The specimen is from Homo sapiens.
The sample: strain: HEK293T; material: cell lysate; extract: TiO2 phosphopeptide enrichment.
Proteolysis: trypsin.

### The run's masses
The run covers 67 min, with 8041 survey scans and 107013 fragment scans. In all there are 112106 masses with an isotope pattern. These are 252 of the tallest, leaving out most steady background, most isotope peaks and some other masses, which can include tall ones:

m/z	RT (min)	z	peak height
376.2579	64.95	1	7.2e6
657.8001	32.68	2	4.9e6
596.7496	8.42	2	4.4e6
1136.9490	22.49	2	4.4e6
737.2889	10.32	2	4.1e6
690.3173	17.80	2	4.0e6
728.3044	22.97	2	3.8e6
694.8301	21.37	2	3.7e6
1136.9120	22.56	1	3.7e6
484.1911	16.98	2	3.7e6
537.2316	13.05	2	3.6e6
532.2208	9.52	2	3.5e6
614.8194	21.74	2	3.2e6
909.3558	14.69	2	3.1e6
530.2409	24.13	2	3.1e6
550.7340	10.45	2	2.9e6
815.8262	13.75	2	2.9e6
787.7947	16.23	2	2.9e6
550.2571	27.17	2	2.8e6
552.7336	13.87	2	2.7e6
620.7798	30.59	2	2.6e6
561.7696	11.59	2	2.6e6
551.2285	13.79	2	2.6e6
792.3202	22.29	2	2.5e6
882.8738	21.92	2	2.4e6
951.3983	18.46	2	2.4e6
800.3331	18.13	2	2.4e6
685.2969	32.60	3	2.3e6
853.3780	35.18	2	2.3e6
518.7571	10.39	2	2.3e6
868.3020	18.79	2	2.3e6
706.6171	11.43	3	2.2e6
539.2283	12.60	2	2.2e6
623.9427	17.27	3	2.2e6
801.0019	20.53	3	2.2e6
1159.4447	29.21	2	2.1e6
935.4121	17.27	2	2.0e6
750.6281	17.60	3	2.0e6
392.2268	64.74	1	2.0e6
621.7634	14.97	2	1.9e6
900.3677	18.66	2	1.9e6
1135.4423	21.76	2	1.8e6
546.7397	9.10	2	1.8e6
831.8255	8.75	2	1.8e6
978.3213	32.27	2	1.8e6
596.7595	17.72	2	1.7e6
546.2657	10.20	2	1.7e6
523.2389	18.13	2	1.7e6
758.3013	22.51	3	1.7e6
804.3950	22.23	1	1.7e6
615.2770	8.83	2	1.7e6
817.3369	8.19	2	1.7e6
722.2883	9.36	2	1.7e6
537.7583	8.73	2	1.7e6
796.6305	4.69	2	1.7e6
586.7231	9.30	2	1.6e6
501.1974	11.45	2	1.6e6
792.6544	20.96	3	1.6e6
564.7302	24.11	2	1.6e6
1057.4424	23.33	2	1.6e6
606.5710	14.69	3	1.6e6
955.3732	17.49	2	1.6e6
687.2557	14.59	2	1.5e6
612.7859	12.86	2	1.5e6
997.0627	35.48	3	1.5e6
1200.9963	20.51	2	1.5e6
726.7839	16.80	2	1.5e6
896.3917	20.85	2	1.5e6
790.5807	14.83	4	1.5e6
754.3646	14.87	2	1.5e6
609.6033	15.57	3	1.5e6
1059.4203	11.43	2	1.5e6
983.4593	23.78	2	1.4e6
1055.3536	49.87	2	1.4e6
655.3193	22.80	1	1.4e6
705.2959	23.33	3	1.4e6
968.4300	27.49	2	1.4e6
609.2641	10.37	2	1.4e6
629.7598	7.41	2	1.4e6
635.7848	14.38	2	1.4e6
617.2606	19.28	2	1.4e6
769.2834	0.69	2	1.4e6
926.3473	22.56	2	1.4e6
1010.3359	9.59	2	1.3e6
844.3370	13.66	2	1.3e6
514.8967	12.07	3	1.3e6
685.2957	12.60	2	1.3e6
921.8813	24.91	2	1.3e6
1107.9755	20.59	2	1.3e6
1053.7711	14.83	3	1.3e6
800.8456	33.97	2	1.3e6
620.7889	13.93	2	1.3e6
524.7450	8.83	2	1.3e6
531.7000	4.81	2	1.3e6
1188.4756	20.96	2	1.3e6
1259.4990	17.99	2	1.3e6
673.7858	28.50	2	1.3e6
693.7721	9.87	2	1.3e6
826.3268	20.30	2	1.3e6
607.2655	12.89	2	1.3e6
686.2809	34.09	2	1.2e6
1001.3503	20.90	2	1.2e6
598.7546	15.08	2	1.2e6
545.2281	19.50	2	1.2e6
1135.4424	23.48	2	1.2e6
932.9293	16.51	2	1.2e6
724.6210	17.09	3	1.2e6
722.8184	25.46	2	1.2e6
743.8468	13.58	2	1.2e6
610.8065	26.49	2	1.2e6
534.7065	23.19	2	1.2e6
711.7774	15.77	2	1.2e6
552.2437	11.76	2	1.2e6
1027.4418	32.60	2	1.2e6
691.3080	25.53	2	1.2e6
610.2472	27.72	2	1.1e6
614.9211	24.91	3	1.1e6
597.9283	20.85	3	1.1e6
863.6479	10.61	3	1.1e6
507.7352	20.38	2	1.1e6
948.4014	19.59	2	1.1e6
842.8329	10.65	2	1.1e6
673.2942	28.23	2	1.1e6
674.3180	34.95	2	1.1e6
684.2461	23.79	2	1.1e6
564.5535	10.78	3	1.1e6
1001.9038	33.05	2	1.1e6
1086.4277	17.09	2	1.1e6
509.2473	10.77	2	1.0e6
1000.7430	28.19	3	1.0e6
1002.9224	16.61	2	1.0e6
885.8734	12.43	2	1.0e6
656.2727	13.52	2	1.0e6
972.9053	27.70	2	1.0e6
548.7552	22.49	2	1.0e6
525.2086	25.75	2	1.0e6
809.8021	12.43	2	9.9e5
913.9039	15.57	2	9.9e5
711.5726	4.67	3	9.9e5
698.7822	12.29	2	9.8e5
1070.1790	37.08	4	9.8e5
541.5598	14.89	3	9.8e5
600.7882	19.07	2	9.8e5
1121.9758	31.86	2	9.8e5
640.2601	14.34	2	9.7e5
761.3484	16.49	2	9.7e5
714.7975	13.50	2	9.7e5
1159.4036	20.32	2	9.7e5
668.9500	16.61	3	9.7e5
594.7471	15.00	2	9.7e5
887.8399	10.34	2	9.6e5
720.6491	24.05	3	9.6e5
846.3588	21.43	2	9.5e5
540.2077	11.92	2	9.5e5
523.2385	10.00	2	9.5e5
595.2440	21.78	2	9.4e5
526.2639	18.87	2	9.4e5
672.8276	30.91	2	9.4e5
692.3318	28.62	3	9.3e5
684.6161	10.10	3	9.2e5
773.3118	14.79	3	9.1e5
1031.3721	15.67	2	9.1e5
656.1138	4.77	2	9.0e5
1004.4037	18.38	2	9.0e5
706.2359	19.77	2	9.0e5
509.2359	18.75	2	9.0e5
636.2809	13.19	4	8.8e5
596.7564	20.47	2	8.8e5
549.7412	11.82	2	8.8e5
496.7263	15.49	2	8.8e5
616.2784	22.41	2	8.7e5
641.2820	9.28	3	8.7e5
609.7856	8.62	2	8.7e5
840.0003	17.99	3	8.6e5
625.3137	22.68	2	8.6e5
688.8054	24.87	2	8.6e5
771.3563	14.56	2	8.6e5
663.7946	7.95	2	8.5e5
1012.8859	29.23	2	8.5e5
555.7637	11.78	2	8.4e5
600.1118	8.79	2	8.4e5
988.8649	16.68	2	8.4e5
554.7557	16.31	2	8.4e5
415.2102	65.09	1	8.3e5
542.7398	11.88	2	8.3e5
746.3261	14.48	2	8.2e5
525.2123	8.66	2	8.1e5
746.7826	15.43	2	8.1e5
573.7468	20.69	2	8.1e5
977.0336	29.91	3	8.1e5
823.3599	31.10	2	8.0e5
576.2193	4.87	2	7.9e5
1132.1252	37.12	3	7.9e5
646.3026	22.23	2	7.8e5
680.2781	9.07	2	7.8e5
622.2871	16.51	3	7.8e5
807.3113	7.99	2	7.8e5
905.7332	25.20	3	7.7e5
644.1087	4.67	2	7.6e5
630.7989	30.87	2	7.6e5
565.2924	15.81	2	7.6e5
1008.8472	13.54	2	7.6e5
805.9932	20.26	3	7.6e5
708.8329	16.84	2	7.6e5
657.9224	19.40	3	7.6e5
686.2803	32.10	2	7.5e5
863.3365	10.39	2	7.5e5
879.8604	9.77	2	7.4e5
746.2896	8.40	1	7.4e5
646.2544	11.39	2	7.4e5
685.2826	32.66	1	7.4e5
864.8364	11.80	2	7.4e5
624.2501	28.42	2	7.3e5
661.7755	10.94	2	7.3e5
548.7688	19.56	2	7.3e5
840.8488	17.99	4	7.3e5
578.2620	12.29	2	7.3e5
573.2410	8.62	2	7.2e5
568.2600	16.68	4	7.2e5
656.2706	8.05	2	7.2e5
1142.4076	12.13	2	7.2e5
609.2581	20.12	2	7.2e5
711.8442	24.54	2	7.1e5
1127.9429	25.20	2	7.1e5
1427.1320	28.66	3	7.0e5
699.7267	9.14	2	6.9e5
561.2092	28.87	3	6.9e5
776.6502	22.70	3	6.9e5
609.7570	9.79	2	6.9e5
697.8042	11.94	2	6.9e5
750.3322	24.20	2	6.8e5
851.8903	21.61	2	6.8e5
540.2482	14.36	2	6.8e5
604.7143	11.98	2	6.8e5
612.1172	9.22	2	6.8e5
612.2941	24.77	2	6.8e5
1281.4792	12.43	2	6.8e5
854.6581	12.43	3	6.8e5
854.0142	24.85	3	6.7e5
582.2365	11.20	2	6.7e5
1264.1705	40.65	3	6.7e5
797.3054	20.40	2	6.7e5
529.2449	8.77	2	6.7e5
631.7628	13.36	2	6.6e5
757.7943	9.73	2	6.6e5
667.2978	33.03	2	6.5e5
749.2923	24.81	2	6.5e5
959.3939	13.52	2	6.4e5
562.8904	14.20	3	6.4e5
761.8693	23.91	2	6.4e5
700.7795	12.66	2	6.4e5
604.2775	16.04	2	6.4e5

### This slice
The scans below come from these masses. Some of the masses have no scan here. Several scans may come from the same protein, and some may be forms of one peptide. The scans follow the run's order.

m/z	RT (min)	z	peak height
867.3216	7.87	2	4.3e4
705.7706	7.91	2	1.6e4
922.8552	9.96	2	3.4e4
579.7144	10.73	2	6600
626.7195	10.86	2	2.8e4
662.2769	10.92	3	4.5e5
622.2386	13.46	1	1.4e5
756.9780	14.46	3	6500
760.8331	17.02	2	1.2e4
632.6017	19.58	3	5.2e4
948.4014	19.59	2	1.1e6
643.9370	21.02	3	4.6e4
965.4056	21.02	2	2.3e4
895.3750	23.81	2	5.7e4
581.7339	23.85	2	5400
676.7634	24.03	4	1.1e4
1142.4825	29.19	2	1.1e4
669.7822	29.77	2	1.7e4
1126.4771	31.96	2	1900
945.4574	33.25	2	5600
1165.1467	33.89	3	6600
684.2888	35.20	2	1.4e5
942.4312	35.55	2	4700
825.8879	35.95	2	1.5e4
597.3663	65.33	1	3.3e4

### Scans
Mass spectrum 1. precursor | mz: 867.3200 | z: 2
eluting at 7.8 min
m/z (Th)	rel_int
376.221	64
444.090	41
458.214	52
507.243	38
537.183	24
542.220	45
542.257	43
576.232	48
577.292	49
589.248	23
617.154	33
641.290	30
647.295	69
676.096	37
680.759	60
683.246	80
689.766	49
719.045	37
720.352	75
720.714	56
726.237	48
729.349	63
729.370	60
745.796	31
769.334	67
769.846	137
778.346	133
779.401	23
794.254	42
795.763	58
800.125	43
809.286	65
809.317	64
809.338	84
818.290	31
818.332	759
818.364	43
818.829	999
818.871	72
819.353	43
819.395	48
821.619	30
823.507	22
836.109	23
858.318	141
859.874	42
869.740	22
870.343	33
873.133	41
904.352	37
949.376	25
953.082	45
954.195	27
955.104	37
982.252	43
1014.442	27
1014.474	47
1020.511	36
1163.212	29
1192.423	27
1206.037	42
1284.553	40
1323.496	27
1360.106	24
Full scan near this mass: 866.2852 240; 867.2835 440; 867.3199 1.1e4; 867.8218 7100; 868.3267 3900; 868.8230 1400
Sequence: S[Phospho]RSGS[Phospho]QGRTDS[Phospho]VEK (0.25); S[Phospho]RSGSQGRT[Phospho]DS[Phospho]VEK (0.15); SRS[Phospho]GS[Phospho]QGRTDS[Phospho]VEK (0.10); SRS[Phospho]GSQGRT[Phospho]DS[Phospho]VEK (0.05)
The site of the modification is ambiguous.
Protein: Pre-mRNA-splicing factor 38B (PRPF38B, Q5VTL8), if the peptide is right
Labelled peaks for the leading candidate:
542.220,y4
1323.496,y11
1192.423,b10
794.254,b13++ +S[Phospho]VE
537.183,b5-H3PO4
617.154,b5-H2O
680.759,b12-H3PO4++
818.332,p-H3PO4++
858.318,p-H2O++
818.829,p-H3PO4++ isotope

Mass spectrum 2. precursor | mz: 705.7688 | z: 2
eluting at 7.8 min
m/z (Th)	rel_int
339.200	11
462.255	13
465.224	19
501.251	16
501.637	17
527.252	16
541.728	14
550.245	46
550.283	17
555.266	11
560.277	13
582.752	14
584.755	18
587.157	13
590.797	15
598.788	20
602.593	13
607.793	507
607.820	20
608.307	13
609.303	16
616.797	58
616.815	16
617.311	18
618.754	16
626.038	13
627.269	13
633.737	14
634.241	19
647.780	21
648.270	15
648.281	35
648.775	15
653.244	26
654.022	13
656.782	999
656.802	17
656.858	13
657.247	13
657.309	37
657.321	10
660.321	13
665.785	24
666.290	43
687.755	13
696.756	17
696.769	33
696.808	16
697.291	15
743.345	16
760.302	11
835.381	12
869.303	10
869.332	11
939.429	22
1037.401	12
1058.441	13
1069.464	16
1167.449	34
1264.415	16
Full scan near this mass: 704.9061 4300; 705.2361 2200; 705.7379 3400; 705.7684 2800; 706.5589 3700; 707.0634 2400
Sequence: SGS[Phospho]QGRTDS[Phospho]VEK (0.65); SGS[Phospho]QGRT[Phospho]DSVEK (0.30)
The site of the modification is ambiguous.
Protein: Pre-mRNA-splicing factor 38B (PRPF38B, Q5VTL8)
Labelled peaks for the leading candidate:
657.247,y5
550.245,y9++
633.737,y10++ +S[Phospho]
653.244,b6
869.303,b8 +TD
1264.415,b11 +S[Phospho]VE
660.321,y6-H3PO4
501.251,y9-H3PO4++
541.728,y9-NH3++
584.755,y10-H3PO4++
555.266,b6-H3PO4
1037.401,b10-H3PO4
656.782,p-H3PO4++
696.769,p-H2O++
634.241,y10++ isotope

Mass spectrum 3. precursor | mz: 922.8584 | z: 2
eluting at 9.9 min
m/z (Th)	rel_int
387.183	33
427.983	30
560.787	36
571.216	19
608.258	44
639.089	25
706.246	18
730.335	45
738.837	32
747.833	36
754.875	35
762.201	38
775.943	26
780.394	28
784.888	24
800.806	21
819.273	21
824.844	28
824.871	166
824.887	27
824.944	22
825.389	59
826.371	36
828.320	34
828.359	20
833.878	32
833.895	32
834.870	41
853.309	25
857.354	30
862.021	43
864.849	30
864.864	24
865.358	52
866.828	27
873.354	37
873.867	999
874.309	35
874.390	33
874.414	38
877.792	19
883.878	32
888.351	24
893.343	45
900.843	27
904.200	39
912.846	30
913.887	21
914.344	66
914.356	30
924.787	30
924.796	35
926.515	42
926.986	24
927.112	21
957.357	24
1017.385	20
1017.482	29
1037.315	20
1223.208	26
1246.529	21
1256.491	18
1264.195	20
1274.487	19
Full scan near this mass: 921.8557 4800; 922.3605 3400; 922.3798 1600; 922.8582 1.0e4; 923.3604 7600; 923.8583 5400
Sequence: RRS[Phospho]QS[Phospho]IEQES[Phospho]QEK (0.25)
Protein: Pre-mRNA-splicing factor 38B (PRPF38B, Q5VTL8), if the peptide is right
Labelled peaks:
571.216,y4
828.320,y6 +QE
957.357,y7 +E
608.258,b4
888.351,b6 +S[Phospho]I
1017.385,b7 +E
1274.487,b9 +QE
387.183,y3-NH3
730.335,y6-H3PO4
1256.491,b9-H2O
800.806,b12-H3PO4++
873.867,p-H3PO4++
914.344,p-NH3++

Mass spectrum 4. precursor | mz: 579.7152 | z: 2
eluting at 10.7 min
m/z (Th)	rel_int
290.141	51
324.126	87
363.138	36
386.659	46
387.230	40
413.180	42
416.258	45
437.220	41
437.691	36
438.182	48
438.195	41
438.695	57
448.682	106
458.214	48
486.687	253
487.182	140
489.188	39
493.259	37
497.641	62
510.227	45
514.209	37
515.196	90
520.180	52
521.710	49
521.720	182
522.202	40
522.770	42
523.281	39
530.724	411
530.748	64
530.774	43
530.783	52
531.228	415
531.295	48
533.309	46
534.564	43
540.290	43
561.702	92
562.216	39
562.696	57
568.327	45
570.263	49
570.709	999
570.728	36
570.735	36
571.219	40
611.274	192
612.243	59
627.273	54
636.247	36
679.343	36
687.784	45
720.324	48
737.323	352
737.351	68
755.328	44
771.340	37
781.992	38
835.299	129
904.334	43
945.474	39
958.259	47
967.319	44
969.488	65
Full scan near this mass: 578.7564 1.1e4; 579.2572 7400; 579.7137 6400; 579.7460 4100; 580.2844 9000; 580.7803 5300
Sequence: EGHGS[Phospho]SSFDR (0.95)
Protein: Pre-mRNA-splicing factor 38B (PRPF38B, Q5VTL8)
Labelled peaks:
290.141,y2 +DR
437.220,y3 +F
611.274,y5 +SS
835.299,y7 +GS[Phospho]
486.687,y8++ +H
515.196,y9++ +G
324.126,b3 +EGH
737.323,y7-H3PO4
437.691,y8-H3PO4++
363.138,b4-H2O
530.724,p-H3PO4++
570.709,p-H2O++

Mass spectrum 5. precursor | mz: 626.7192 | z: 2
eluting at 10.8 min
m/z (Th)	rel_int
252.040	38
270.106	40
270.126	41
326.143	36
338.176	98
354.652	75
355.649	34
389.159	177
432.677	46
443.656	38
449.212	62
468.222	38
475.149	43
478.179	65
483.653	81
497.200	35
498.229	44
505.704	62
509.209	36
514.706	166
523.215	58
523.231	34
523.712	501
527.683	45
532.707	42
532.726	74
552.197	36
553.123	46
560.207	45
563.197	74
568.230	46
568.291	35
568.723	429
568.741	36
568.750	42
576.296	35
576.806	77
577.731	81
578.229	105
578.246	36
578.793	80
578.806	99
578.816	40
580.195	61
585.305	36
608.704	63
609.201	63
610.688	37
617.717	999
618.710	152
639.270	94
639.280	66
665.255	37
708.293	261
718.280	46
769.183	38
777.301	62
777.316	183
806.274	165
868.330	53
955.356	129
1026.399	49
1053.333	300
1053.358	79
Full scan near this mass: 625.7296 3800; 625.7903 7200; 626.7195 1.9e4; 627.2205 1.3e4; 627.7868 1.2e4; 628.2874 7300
Sequence: QASC[Carbamidomethyl]S[Phospho]GDEYR (0.99)
Protein: Phosphoacetylglucosamine mutase (PGM3, O95394)
Labelled peaks:
338.176,y2 +YR
639.270,y5 +GDE
806.274,y6 +S[Phospho]
483.653,y7++ +C[Carbamidomethyl]
1053.333,y8 +S
449.212,y3-H2O
708.293,y6-H3PO4
354.652,y6-H3PO4++
868.330,y7-H3PO4
955.356,y8-H3PO4
478.179,y8-H3PO4++
1026.399,y9-H3PO4
270.106,b3-NH3
769.183,b7-NH3
577.731,p-H3PO4++
617.717,p-H2O++
578.229,p-H3PO4++ isotope

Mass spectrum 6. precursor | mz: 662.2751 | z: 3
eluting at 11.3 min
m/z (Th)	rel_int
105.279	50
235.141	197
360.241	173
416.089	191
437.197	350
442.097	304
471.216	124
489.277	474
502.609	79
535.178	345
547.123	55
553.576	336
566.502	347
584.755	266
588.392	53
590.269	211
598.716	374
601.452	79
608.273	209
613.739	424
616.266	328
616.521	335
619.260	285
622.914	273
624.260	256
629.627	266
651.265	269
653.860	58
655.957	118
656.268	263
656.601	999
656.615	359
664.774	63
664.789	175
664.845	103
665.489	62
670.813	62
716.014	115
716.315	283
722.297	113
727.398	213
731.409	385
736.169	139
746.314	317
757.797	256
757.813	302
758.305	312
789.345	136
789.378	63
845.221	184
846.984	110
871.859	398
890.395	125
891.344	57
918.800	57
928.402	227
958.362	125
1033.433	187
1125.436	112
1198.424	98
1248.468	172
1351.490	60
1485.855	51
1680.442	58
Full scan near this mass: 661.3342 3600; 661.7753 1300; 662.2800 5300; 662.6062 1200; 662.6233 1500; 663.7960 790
Sequence: ENNLHESEY[Phospho]GDQEGKR (0.90)
Protein: Exonuclease 1 (EXO1, Q9UQ84)
Labelled peaks:
360.241,y3 +GKR
489.277,y4 +E
789.378,y7 +GDQ
1248.468,y10 +SEY[Phospho]
757.797,y12++ +HE
928.402,y15++ +NNL
619.260,y15+++
471.216,b4
608.273,b5 +H
598.716,b9++
590.269,b5-H2O
656.268,p-H2O+++
656.601,p-NH3+++
758.305,y12++ isotope

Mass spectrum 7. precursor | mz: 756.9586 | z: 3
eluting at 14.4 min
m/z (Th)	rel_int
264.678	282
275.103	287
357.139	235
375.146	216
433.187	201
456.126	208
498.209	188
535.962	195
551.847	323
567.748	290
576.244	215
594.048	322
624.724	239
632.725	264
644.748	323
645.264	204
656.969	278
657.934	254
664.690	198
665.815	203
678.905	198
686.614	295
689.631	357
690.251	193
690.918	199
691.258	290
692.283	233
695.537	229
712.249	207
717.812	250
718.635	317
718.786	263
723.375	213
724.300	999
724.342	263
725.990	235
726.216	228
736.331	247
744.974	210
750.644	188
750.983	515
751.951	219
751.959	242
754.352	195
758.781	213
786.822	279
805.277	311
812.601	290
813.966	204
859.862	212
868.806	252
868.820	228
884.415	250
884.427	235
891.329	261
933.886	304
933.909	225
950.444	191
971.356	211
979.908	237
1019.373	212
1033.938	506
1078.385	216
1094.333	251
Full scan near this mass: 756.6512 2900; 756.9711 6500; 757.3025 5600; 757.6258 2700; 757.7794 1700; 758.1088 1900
Sequence: LSQC[Carbamidomethyl]SSKDSDS[Phospho]EESDC[Carbamidomethyl]NIK (0.20); LSQC[Carbamidomethyl]SSKDS[Phospho]DSEESDC[Carbamidomethyl]NIK (0.10); LSQC[Carbamidomethyl]S[Phospho]SKDSDSEESDC[Carbamidomethyl]NIK (0.10); LSQC[Carbamidomethyl]SS[Phospho]KDSDSEESDC[Carbamidomethyl]NIK (0.10)
The site of the modification is ambiguous.
Protein: Exonuclease 1 (EXO1, Q9UQ84), if the peptide is right
Labelled peaks for the leading candidate:
736.331,y6
433.187,y7++ +E
690.251,y17+++
1078.385,y18++ +S
576.244,b5
645.264,b6-H2O
724.300,p-H3PO4+++

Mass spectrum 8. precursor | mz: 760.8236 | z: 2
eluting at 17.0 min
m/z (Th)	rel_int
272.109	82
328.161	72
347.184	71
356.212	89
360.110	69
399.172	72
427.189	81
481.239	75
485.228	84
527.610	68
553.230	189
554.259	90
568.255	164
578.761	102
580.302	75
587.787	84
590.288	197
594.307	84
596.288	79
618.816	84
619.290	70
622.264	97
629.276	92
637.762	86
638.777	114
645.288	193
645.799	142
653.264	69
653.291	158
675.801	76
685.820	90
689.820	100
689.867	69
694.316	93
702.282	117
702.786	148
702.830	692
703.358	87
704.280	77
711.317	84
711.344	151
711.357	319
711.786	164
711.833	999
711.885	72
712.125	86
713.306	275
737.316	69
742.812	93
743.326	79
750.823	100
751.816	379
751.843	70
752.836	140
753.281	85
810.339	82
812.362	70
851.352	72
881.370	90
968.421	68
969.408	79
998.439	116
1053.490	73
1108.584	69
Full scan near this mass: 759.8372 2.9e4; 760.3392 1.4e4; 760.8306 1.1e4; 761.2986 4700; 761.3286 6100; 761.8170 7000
Sequence: GSSPSHSATSVHTS[Phospho]V (0.55); GSSPSHSATSVHT[Phospho]SV (0.40); GSSPSHSATS[Phospho]VHTSV (0.05)
The site of the modification is ambiguous.
Protein: Phosphatidylinositol-3-phosphate phosphatase MTMR1 (MTMR1, Q13613)
Labelled peaks for the leading candidate:
622.264,y5
810.339,y7 +TS
881.370,y8 +A
968.421,y9 +S
645.288,y12++ +PSH
553.230,b6
711.317,b8 +SA
812.362,b9 +T
998.439,b11 +SV
568.255,b12++ +H
702.282,b14++ +TS[Phospho]
596.288,y12-H3PO4++
653.291,b14-H3PO4++
711.833,p-H3PO4++
751.816,p-H2O++
702.786,b14++ isotope

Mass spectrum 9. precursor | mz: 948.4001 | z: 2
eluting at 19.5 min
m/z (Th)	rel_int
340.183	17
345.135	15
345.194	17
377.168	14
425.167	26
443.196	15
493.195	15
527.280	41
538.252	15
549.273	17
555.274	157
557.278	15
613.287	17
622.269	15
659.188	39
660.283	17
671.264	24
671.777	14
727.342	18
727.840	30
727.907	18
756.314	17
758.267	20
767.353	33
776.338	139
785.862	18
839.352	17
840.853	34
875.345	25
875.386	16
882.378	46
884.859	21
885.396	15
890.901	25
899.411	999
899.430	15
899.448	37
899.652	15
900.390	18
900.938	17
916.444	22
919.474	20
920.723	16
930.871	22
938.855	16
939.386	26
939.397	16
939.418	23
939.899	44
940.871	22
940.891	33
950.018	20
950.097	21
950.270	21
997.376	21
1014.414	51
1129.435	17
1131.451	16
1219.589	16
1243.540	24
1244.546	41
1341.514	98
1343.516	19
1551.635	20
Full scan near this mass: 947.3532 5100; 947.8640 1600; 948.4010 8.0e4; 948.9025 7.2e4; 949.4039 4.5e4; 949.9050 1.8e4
Sequence: SQEPIPDDQKVS[Phospho]DDDK (0.99)
Protein: Protein LYRIC (MTDH, Q86UE4)
Labelled peaks:
377.168,y3 +DDK
659.188,y5 +S[Phospho]D
758.267,y6 +V
1014.414,y8 +QK
1129.435,y9 +D
1341.514,y11 +PD
671.264,y11++
1551.635,y13 +PI
776.338,y13++
840.853,y14++ +E
345.135,b3 +SQE
555.274,b5 +PI
767.353,b7 +PD
882.378,b8 +D
875.345,b15++
660.283,y6-H3PO4
916.444,y8-H3PO4
997.376,y8-NH3
1243.540,y11-H3PO4
622.269,y11-H3PO4++
727.342,y13-H3PO4++
425.167,b4-NH3
538.252,b5-NH3
1219.589,b11-H2O
527.280,a5
899.411,p-H3PO4++
939.397,p-H2O++
939.899,p-NH3++
340.183,internal-EPI
727.840,y13-H3PO4++ isotope

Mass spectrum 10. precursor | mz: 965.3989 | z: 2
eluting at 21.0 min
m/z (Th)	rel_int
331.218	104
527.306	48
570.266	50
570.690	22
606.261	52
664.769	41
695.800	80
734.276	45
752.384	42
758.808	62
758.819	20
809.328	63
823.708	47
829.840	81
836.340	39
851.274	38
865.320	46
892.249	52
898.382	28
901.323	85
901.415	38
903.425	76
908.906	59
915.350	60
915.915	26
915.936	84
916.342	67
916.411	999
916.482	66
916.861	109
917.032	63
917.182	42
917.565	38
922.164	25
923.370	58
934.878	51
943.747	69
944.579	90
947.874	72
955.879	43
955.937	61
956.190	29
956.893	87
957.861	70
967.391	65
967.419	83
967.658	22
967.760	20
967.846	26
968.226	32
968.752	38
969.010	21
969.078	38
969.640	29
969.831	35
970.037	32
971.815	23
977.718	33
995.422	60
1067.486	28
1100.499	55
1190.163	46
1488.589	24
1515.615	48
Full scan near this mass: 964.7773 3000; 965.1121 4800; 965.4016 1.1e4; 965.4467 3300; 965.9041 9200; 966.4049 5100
Sequence: GAGQQQS[Phospho]QEMMEVDRR (0.90)
Protein: Protein phosphatase 1 regulatory subunit 7 (PPP1R7, Q15435)
Labelled peaks:
331.218,y2 +RR
1488.589,y11
570.266,b6
865.320,b8 +S[Phospho]Q
527.306,y4-H2O
695.800,y11-H3PO4++
916.411,p-H3PO4++
956.893,p-NH3++

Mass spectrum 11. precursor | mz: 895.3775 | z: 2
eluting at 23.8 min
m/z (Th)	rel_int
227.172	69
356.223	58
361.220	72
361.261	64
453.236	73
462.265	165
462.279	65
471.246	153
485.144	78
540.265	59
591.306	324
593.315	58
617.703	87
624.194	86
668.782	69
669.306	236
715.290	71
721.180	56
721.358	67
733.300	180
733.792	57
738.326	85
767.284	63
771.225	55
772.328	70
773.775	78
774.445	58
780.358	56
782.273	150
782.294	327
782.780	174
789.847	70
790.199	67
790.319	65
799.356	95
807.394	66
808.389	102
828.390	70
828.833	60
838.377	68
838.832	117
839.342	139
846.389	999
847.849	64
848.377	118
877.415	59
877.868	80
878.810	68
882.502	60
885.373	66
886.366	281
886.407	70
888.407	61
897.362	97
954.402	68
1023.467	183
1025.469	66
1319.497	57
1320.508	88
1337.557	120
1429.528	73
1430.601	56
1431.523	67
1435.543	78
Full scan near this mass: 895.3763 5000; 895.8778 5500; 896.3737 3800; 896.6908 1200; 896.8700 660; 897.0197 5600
Sequence: LLEDS[Phospho]EESSEETVSR (0.98)
Protein: Pre-mRNA-splicing factor ATP-dependent RNA helicase DHX16 (DHX16, O60231)
Labelled peaks:
361.220,y3 +VSR
462.265,y4 +T
591.306,y5 +E
807.394,y7 +SE
1023.467,y9 +ES
1319.497,y11 +S[Phospho]E
782.294,y13++ +ED
838.832,y14++ +L
227.172,b2 +LL
356.223,b3 +E
471.246,b4 +D
767.284,b6 +S[Phospho]E
1429.528,b12
668.782,y12-H3PO4++
733.300,y13-H3PO4++
773.775,y13-NH3++
789.847,y14-H3PO4++
453.236,b4-H2O
540.265,b5-H3PO4
669.306,b6-H3PO4
885.373,b8-H3PO4
1430.601,b13-H3PO4
846.389,p-H3PO4++
886.366,p-H2O++
1320.508,y11 isotope

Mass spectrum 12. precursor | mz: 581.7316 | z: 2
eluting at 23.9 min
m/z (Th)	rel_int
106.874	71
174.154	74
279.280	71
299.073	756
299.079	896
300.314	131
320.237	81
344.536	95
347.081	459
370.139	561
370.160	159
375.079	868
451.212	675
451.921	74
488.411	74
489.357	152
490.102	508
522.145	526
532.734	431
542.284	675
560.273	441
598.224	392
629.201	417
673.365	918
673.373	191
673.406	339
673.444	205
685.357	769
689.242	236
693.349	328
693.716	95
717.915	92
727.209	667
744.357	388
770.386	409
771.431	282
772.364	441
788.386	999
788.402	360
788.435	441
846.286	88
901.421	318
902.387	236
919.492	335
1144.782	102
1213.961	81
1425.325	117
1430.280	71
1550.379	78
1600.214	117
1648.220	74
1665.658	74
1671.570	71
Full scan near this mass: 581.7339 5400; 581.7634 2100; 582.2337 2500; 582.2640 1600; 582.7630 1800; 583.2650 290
Sequence: Y[Phospho]MDLAENAR (0.90)
Protein: Cytospin-A (SPECC1L, Q69YQ0)
Labelled peaks:
560.273,y5
673.365,y6 +L
788.386,y7 +D
375.079,b2 +Y[Phospho]M
490.102,b3 +D
770.386,y7-H2O
901.421,y8-H2O
902.387,y8-NH3
451.212,y8-H2O++
347.081,a2
532.734,p-H3PO4++

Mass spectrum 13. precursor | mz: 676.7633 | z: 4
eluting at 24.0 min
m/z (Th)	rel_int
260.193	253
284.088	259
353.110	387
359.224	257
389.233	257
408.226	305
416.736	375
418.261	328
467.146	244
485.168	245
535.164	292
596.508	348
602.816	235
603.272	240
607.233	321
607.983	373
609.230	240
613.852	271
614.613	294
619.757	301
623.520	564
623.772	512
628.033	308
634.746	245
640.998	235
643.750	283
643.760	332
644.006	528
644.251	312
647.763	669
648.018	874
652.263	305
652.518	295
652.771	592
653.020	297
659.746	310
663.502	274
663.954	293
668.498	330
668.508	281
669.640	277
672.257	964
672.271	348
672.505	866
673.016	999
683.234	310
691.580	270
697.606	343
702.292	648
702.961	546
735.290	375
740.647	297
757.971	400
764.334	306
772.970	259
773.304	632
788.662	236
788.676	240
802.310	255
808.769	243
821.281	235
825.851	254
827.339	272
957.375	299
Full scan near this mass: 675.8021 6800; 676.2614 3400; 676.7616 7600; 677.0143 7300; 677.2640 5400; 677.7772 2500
Sequence: unknown

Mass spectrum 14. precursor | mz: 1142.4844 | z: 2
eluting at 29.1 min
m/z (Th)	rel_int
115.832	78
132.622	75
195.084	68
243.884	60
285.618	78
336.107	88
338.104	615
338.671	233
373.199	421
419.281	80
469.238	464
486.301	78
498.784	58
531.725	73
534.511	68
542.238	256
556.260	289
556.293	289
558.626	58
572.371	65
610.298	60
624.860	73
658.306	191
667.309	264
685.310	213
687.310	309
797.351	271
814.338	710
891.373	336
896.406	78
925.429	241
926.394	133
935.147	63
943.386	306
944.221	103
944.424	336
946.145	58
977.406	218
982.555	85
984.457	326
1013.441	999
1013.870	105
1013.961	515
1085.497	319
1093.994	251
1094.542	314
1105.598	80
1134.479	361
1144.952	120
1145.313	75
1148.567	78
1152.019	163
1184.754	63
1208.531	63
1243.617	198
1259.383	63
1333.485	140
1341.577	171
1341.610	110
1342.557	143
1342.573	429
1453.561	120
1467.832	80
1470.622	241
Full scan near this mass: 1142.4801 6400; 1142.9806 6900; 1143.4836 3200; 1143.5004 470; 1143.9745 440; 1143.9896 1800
Sequence: EEPLSEEEPC[Carbamidomethyl]TSTAIAS[Phospho]PEK (0.85)
Protein: Nucleolar protein 58 (NOP58, Q9Y2X3)
Labelled peaks:
896.406,y8
1341.577,y12
1470.622,y13 +E
1013.441,y18++
469.238,b4
556.260,b5 +S
685.310,b6 +E
814.338,b7 +E
943.386,b8 +E
1243.617,y12-H3PO4

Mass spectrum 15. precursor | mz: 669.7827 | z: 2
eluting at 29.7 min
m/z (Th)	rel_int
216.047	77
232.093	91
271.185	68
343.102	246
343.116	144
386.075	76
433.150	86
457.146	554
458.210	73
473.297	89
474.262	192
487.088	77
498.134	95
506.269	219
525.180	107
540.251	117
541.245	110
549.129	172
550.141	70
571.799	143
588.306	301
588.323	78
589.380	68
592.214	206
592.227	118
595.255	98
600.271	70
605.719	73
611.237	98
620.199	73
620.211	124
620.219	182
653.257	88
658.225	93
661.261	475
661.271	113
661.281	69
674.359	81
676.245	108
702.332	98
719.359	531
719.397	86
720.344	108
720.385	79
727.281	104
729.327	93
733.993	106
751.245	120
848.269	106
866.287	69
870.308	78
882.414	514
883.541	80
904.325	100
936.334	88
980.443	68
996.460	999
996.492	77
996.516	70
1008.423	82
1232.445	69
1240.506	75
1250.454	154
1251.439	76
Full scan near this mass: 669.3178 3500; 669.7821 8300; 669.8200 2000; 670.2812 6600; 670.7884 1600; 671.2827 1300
Sequence: VY[Phospho]NYMNAVER (0.99)
Protein: Cytospin-A (SPECC1L, Q69YQ0)
Labelled peaks:
474.262,y4
588.306,y5 +N
719.359,y6 +M
882.414,y7 +Y
996.460,y8 +N
343.102,b2 +VY[Phospho]
457.146,b3 +N
620.211,b4 +Y
751.245,b5 +M
936.334,b7 +NA
702.332,y6-NH3
611.237,y9-H2O++
848.269,b6-NH3
592.214,a4
661.271,p-NH3++

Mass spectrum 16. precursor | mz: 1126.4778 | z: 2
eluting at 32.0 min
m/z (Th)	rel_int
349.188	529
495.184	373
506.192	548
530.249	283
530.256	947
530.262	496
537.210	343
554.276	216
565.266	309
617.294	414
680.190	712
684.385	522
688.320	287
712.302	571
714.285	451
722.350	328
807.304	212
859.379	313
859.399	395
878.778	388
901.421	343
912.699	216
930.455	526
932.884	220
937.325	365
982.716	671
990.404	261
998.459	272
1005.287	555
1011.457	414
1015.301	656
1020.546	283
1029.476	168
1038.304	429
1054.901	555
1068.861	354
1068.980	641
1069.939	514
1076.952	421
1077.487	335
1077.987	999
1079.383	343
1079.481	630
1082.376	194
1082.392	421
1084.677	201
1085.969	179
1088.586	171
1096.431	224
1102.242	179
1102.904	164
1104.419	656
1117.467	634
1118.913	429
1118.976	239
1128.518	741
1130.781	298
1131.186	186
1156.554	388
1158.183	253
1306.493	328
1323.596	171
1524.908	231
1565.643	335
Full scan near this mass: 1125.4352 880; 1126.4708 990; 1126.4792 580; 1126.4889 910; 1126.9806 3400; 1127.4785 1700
Sequence: QWEAGSAGAAS[Phospho]PEELASPEER (0.70); QWEAGS[Phospho]AGAASPEELASPEER (0.20)
The site of the modification is ambiguous.
Protein: Kelch repeat and BTB domain-containing protein 11 (KBTBD11, O94819)
Labelled peaks for the leading candidate:
530.256,y4
617.294,y5 +S
688.320,y6 +A
930.455,y8 +EL
1156.554,y10 +PE
1096.431,b11
712.302,b7-H2O
1079.383,b11-NH3
1077.487,p-H3PO4++
1117.467,p-H2O++

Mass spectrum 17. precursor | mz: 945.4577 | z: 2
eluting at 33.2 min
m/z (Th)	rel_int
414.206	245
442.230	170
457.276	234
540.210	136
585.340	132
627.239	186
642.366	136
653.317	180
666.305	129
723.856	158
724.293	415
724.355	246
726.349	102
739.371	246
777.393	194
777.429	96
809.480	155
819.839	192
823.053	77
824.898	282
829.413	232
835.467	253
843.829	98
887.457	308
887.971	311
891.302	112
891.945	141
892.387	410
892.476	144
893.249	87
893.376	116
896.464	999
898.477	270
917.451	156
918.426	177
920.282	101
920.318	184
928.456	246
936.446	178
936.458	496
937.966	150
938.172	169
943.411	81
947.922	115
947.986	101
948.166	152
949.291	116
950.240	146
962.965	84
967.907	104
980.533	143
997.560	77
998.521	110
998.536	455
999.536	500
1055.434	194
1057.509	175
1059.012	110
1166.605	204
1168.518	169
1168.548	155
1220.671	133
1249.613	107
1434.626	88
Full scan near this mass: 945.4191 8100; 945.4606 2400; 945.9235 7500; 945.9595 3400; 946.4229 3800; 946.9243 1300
Sequence: LTIQEHLYPAPSS[Phospho]PEK (0.75); LTIQEHLYPAPS[Phospho]SPEK (0.15)
The site of the modification is ambiguous.
Protein: Protein FAM171A1 (FAM171A1, Q5VUB5)
Labelled peaks for the leading candidate:
540.210,y4
627.239,y5 +S
724.293,y6 +P
892.387,y8 +PA
1055.434,y9 +Y
1168.518,y10 +L
1434.626,y12 +EH
835.467,b7
998.536,b8 +Y
1166.605,b10 +PA
442.230,y4-H3PO4
980.533,b8-H2O
896.464,p-H3PO4++
936.446,p-H2O++
999.536,b8 isotope

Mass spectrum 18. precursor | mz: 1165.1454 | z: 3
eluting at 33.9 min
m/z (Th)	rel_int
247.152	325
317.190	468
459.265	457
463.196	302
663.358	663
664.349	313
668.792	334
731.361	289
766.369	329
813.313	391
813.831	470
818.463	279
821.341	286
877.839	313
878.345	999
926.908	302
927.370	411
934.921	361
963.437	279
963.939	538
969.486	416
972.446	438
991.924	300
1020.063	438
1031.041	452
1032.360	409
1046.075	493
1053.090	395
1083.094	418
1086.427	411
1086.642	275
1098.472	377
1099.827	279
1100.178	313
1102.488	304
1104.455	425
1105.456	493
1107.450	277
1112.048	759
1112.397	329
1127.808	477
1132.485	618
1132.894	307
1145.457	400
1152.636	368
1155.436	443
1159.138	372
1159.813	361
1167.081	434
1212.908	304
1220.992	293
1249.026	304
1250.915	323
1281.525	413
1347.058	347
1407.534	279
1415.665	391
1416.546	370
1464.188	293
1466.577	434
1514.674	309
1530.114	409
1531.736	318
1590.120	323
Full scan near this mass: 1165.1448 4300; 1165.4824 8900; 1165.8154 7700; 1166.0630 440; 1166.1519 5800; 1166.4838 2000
Sequence: [Gln->pyro-Glu]-QAPGVGAVGGGS[Phospho]PEREEVGAGYNSEDEY[Phospho]EAAAAR (0.30); [Gln->pyro-Glu]-QAPGVGAVGGGS[Phospho]PEREEVGAGY[Phospho]NSEDEYEAAAAR (0.15); [Gln->pyro-Glu]-QAPGVGAVGGGSPEREEVGAGY[Phospho]NSEDEY[Phospho]EAAAAR (0.10)
The site of the modification is ambiguous.
Protein: OTU domain-containing protein 5 (OTUD5, Q96G74), if the peptide is right
Labelled peaks for the leading candidate:
317.190,y3 +AAR
459.265,y5 +AA
813.313,y14++
1104.455,y32+++
663.358,b8
1098.472,b13
821.341,b17++
934.921,b20++ +VGA
963.437,b21++ +G
1281.525,y23-H3PO4++
1407.534,y26-NH3++
1132.485,p-H3PO4+++
1159.138,p-H2O+++
963.939,b21++ isotope

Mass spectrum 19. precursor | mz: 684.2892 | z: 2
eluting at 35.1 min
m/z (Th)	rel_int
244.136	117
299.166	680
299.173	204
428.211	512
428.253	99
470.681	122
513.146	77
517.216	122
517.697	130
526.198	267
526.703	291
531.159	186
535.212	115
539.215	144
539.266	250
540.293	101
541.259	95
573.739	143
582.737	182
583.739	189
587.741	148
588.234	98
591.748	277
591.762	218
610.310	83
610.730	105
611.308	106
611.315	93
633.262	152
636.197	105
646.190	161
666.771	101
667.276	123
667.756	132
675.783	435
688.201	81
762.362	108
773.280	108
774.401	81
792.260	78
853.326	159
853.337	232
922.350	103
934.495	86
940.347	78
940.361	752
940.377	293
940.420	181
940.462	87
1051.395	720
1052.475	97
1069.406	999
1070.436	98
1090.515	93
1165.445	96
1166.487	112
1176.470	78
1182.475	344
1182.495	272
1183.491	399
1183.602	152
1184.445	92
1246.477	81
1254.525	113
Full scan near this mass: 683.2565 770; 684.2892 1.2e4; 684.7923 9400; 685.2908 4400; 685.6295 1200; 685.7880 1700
Sequence: NALESY[Phospho]AFNMK (0.99)
Protein: Heat shock 70 kDa protein 1A (HSPA1A, P0DMV8) (or a close relative)
Labelled peaks:
539.266,y4
610.310,y5 +A
853.326,y6 +Y[Phospho]
940.361,y7 +S
470.681,y7++
1069.406,y8 +E
535.212,y8++
1182.495,y9 +L
591.748,y9++
299.173,b3 +NAL
428.211,b4 +E
922.350,y7-H2O
1051.395,y8-H2O
526.198,y8-H2O++
526.703,y8-NH3++
1165.445,y9-NH3
582.737,y9-H2O++
675.783,p-NH3++

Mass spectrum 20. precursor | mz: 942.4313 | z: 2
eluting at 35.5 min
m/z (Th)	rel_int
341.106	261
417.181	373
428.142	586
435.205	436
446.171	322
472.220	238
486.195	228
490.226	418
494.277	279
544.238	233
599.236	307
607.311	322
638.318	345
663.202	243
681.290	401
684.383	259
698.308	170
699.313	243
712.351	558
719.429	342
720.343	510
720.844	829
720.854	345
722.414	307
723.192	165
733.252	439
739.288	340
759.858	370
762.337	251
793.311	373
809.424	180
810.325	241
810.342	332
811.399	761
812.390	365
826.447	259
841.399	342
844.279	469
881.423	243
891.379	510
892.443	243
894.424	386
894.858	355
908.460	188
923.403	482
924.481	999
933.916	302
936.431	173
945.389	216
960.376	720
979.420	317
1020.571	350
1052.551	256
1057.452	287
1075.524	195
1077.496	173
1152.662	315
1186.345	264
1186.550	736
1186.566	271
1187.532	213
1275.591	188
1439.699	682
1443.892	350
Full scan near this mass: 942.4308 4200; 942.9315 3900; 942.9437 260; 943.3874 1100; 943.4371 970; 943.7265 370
Sequence: SDNQPGVLIQVY[Phospho]EGER (0.99)
Protein: Heat shock 70 kDa protein 1A (HSPA1A, P0DMV8) (or a close relative)
Labelled peaks:
490.226,y4
733.252,y5 +Y[Phospho]
960.376,y7 +QV
1186.550,y9 +LI
1439.699,y12 +PGV
720.343,y12++
841.399,y14++ +NQ
599.236,b6
698.308,b7 +V
811.399,b8 +L
924.481,b9 +I
1052.551,b10 +Q
472.220,y4-H2O
428.142,b4-NH3
681.290,b7-NH3
933.916,p-NH3++
720.844,y12++ isotope

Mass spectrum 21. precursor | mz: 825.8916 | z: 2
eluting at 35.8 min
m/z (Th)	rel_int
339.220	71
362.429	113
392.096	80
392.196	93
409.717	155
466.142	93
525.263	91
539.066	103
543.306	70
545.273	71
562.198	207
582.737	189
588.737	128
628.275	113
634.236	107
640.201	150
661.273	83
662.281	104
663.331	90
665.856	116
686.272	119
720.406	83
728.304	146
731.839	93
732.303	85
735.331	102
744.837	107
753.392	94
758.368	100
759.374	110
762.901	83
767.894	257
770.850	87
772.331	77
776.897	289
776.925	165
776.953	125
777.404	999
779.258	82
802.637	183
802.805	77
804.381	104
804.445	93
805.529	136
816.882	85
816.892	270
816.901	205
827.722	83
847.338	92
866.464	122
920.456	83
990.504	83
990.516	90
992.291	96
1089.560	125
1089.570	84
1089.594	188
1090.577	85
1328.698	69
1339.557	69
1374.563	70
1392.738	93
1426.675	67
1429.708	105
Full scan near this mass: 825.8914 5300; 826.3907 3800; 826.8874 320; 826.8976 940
Sequence: HSS[Phospho]GIVADLSEQSLK (0.80); HS[Phospho]SGIVADLSEQSLK (0.10)
The site of the modification is ambiguous.
Protein: Protein phosphatase 1 regulatory subunit 7 (PPP1R7, Q15435)
Labelled peaks for the leading candidate:
804.445,y7
990.516,y9 +AD
1089.570,y10 +V
1426.675,y13 +S[Phospho]GI
392.096,b3 +HSS[Phospho]
562.198,b5 +GI
661.273,b6 +V
732.303,b7 +A
847.338,b8 +D
1328.698,y13-H3PO4
1374.563,b13-NH3
776.897,p-H3PO4++
816.882,p-H2O++
1090.577,y10 isotope

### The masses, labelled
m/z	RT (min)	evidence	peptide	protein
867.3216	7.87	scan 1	S[Phospho]RSGS[Phospho]QGRTDS[Phospho]VEK (only a guess)	PRPF38B, if the peptide is right
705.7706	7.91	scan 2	SGS[Phospho]QGRTDS[Phospho]VEK (site uncertain)	PRPF38B
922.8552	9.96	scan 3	RRS[Phospho]QS[Phospho]IEQES[Phospho]QEK (only a guess)	PRPF38B, if the peptide is right
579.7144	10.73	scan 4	EGHGS[Phospho]SSFDR	PRPF38B
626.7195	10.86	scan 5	QASC[Carbamidomethyl]S[Phospho]GDEYR	PGM3
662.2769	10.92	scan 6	ENNLHESEY[Phospho]GDQEGKR	EXO1
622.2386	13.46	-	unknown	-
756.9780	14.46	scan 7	LSQC[Carbamidomethyl]SSKDSDS[Phospho]EESDC[Carbamidomethyl]NIK (only a guess)	EXO1, if the peptide is right
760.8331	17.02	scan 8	GSSPSHSATSVHTS[Phospho]V (site uncertain)	MTMR1
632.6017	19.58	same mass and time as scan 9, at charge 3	SQEPIPDDQKVS[Phospho]DDDK	MTDH
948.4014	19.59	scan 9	SQEPIPDDQKVS[Phospho]DDDK	MTDH
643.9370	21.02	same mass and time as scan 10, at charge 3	GAGQQQS[Phospho]QEMMEVDRR	PPP1R7
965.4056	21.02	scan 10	GAGQQQS[Phospho]QEMMEVDRR	PPP1R7
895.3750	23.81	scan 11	LLEDS[Phospho]EESSEETVSR	DHX16
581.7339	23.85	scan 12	Y[Phospho]MDLAENAR	SPECC1L
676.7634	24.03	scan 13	unknown	-
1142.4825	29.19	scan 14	EEPLSEEEPC[Carbamidomethyl]TSTAIAS[Phospho]PEK	NOP58
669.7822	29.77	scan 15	VY[Phospho]NYMNAVER	SPECC1L
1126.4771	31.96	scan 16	QWEAGSAGAAS[Phospho]PEELASPEER (site uncertain)	KBTBD11
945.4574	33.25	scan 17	LTIQEHLYPAPSS[Phospho]PEK (site uncertain)	FAM171A1
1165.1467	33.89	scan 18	[Gln->pyro-Glu]-QAPGVGAVGGGS[Phospho]PEREEVGAGYNSEDEY[Phospho]EAAAAR (only a guess)	OTUD5, if the peptide is right
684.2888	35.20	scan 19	NALESY[Phospho]AFNMK	HSPA1A (or a close relative)
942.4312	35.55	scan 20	SDNQPGVLIQVY[Phospho]EGER	HSPA1A (or a close relative)
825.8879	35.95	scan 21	HSS[Phospho]GIVADLSEQSLK (site uncertain)	PPP1R7
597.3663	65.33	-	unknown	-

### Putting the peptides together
- Scans 2 and 4: 2 peptides of Pre-mRNA-splicing factor 38B (PRPF38B, Q5VTL8). These scans cover residues 284-293 and 473-484 of its 546 residues. Scans 1 and 3 may belong here too.
- Scans 10 and 21: 2 peptides of Protein phosphatase 1 regulatory subunit 7 (PPP1R7, Q15435). These scans cover residues 6-21 and 35-49 of its 360 residues.
- Scans 12 and 15: 2 peptides of Cytospin-A (SPECC1L, Q69YQ0). These scans cover residues 495-503 and 807-816 of its 1117 residues.
- Scans 19 and 20: 2 peptides of Heat shock 70 kDa protein 1A (HSPA1A, P0DMV8). These scans cover residues 432-447 and 540-550 of its 641 residues. Each could also come from a close relative.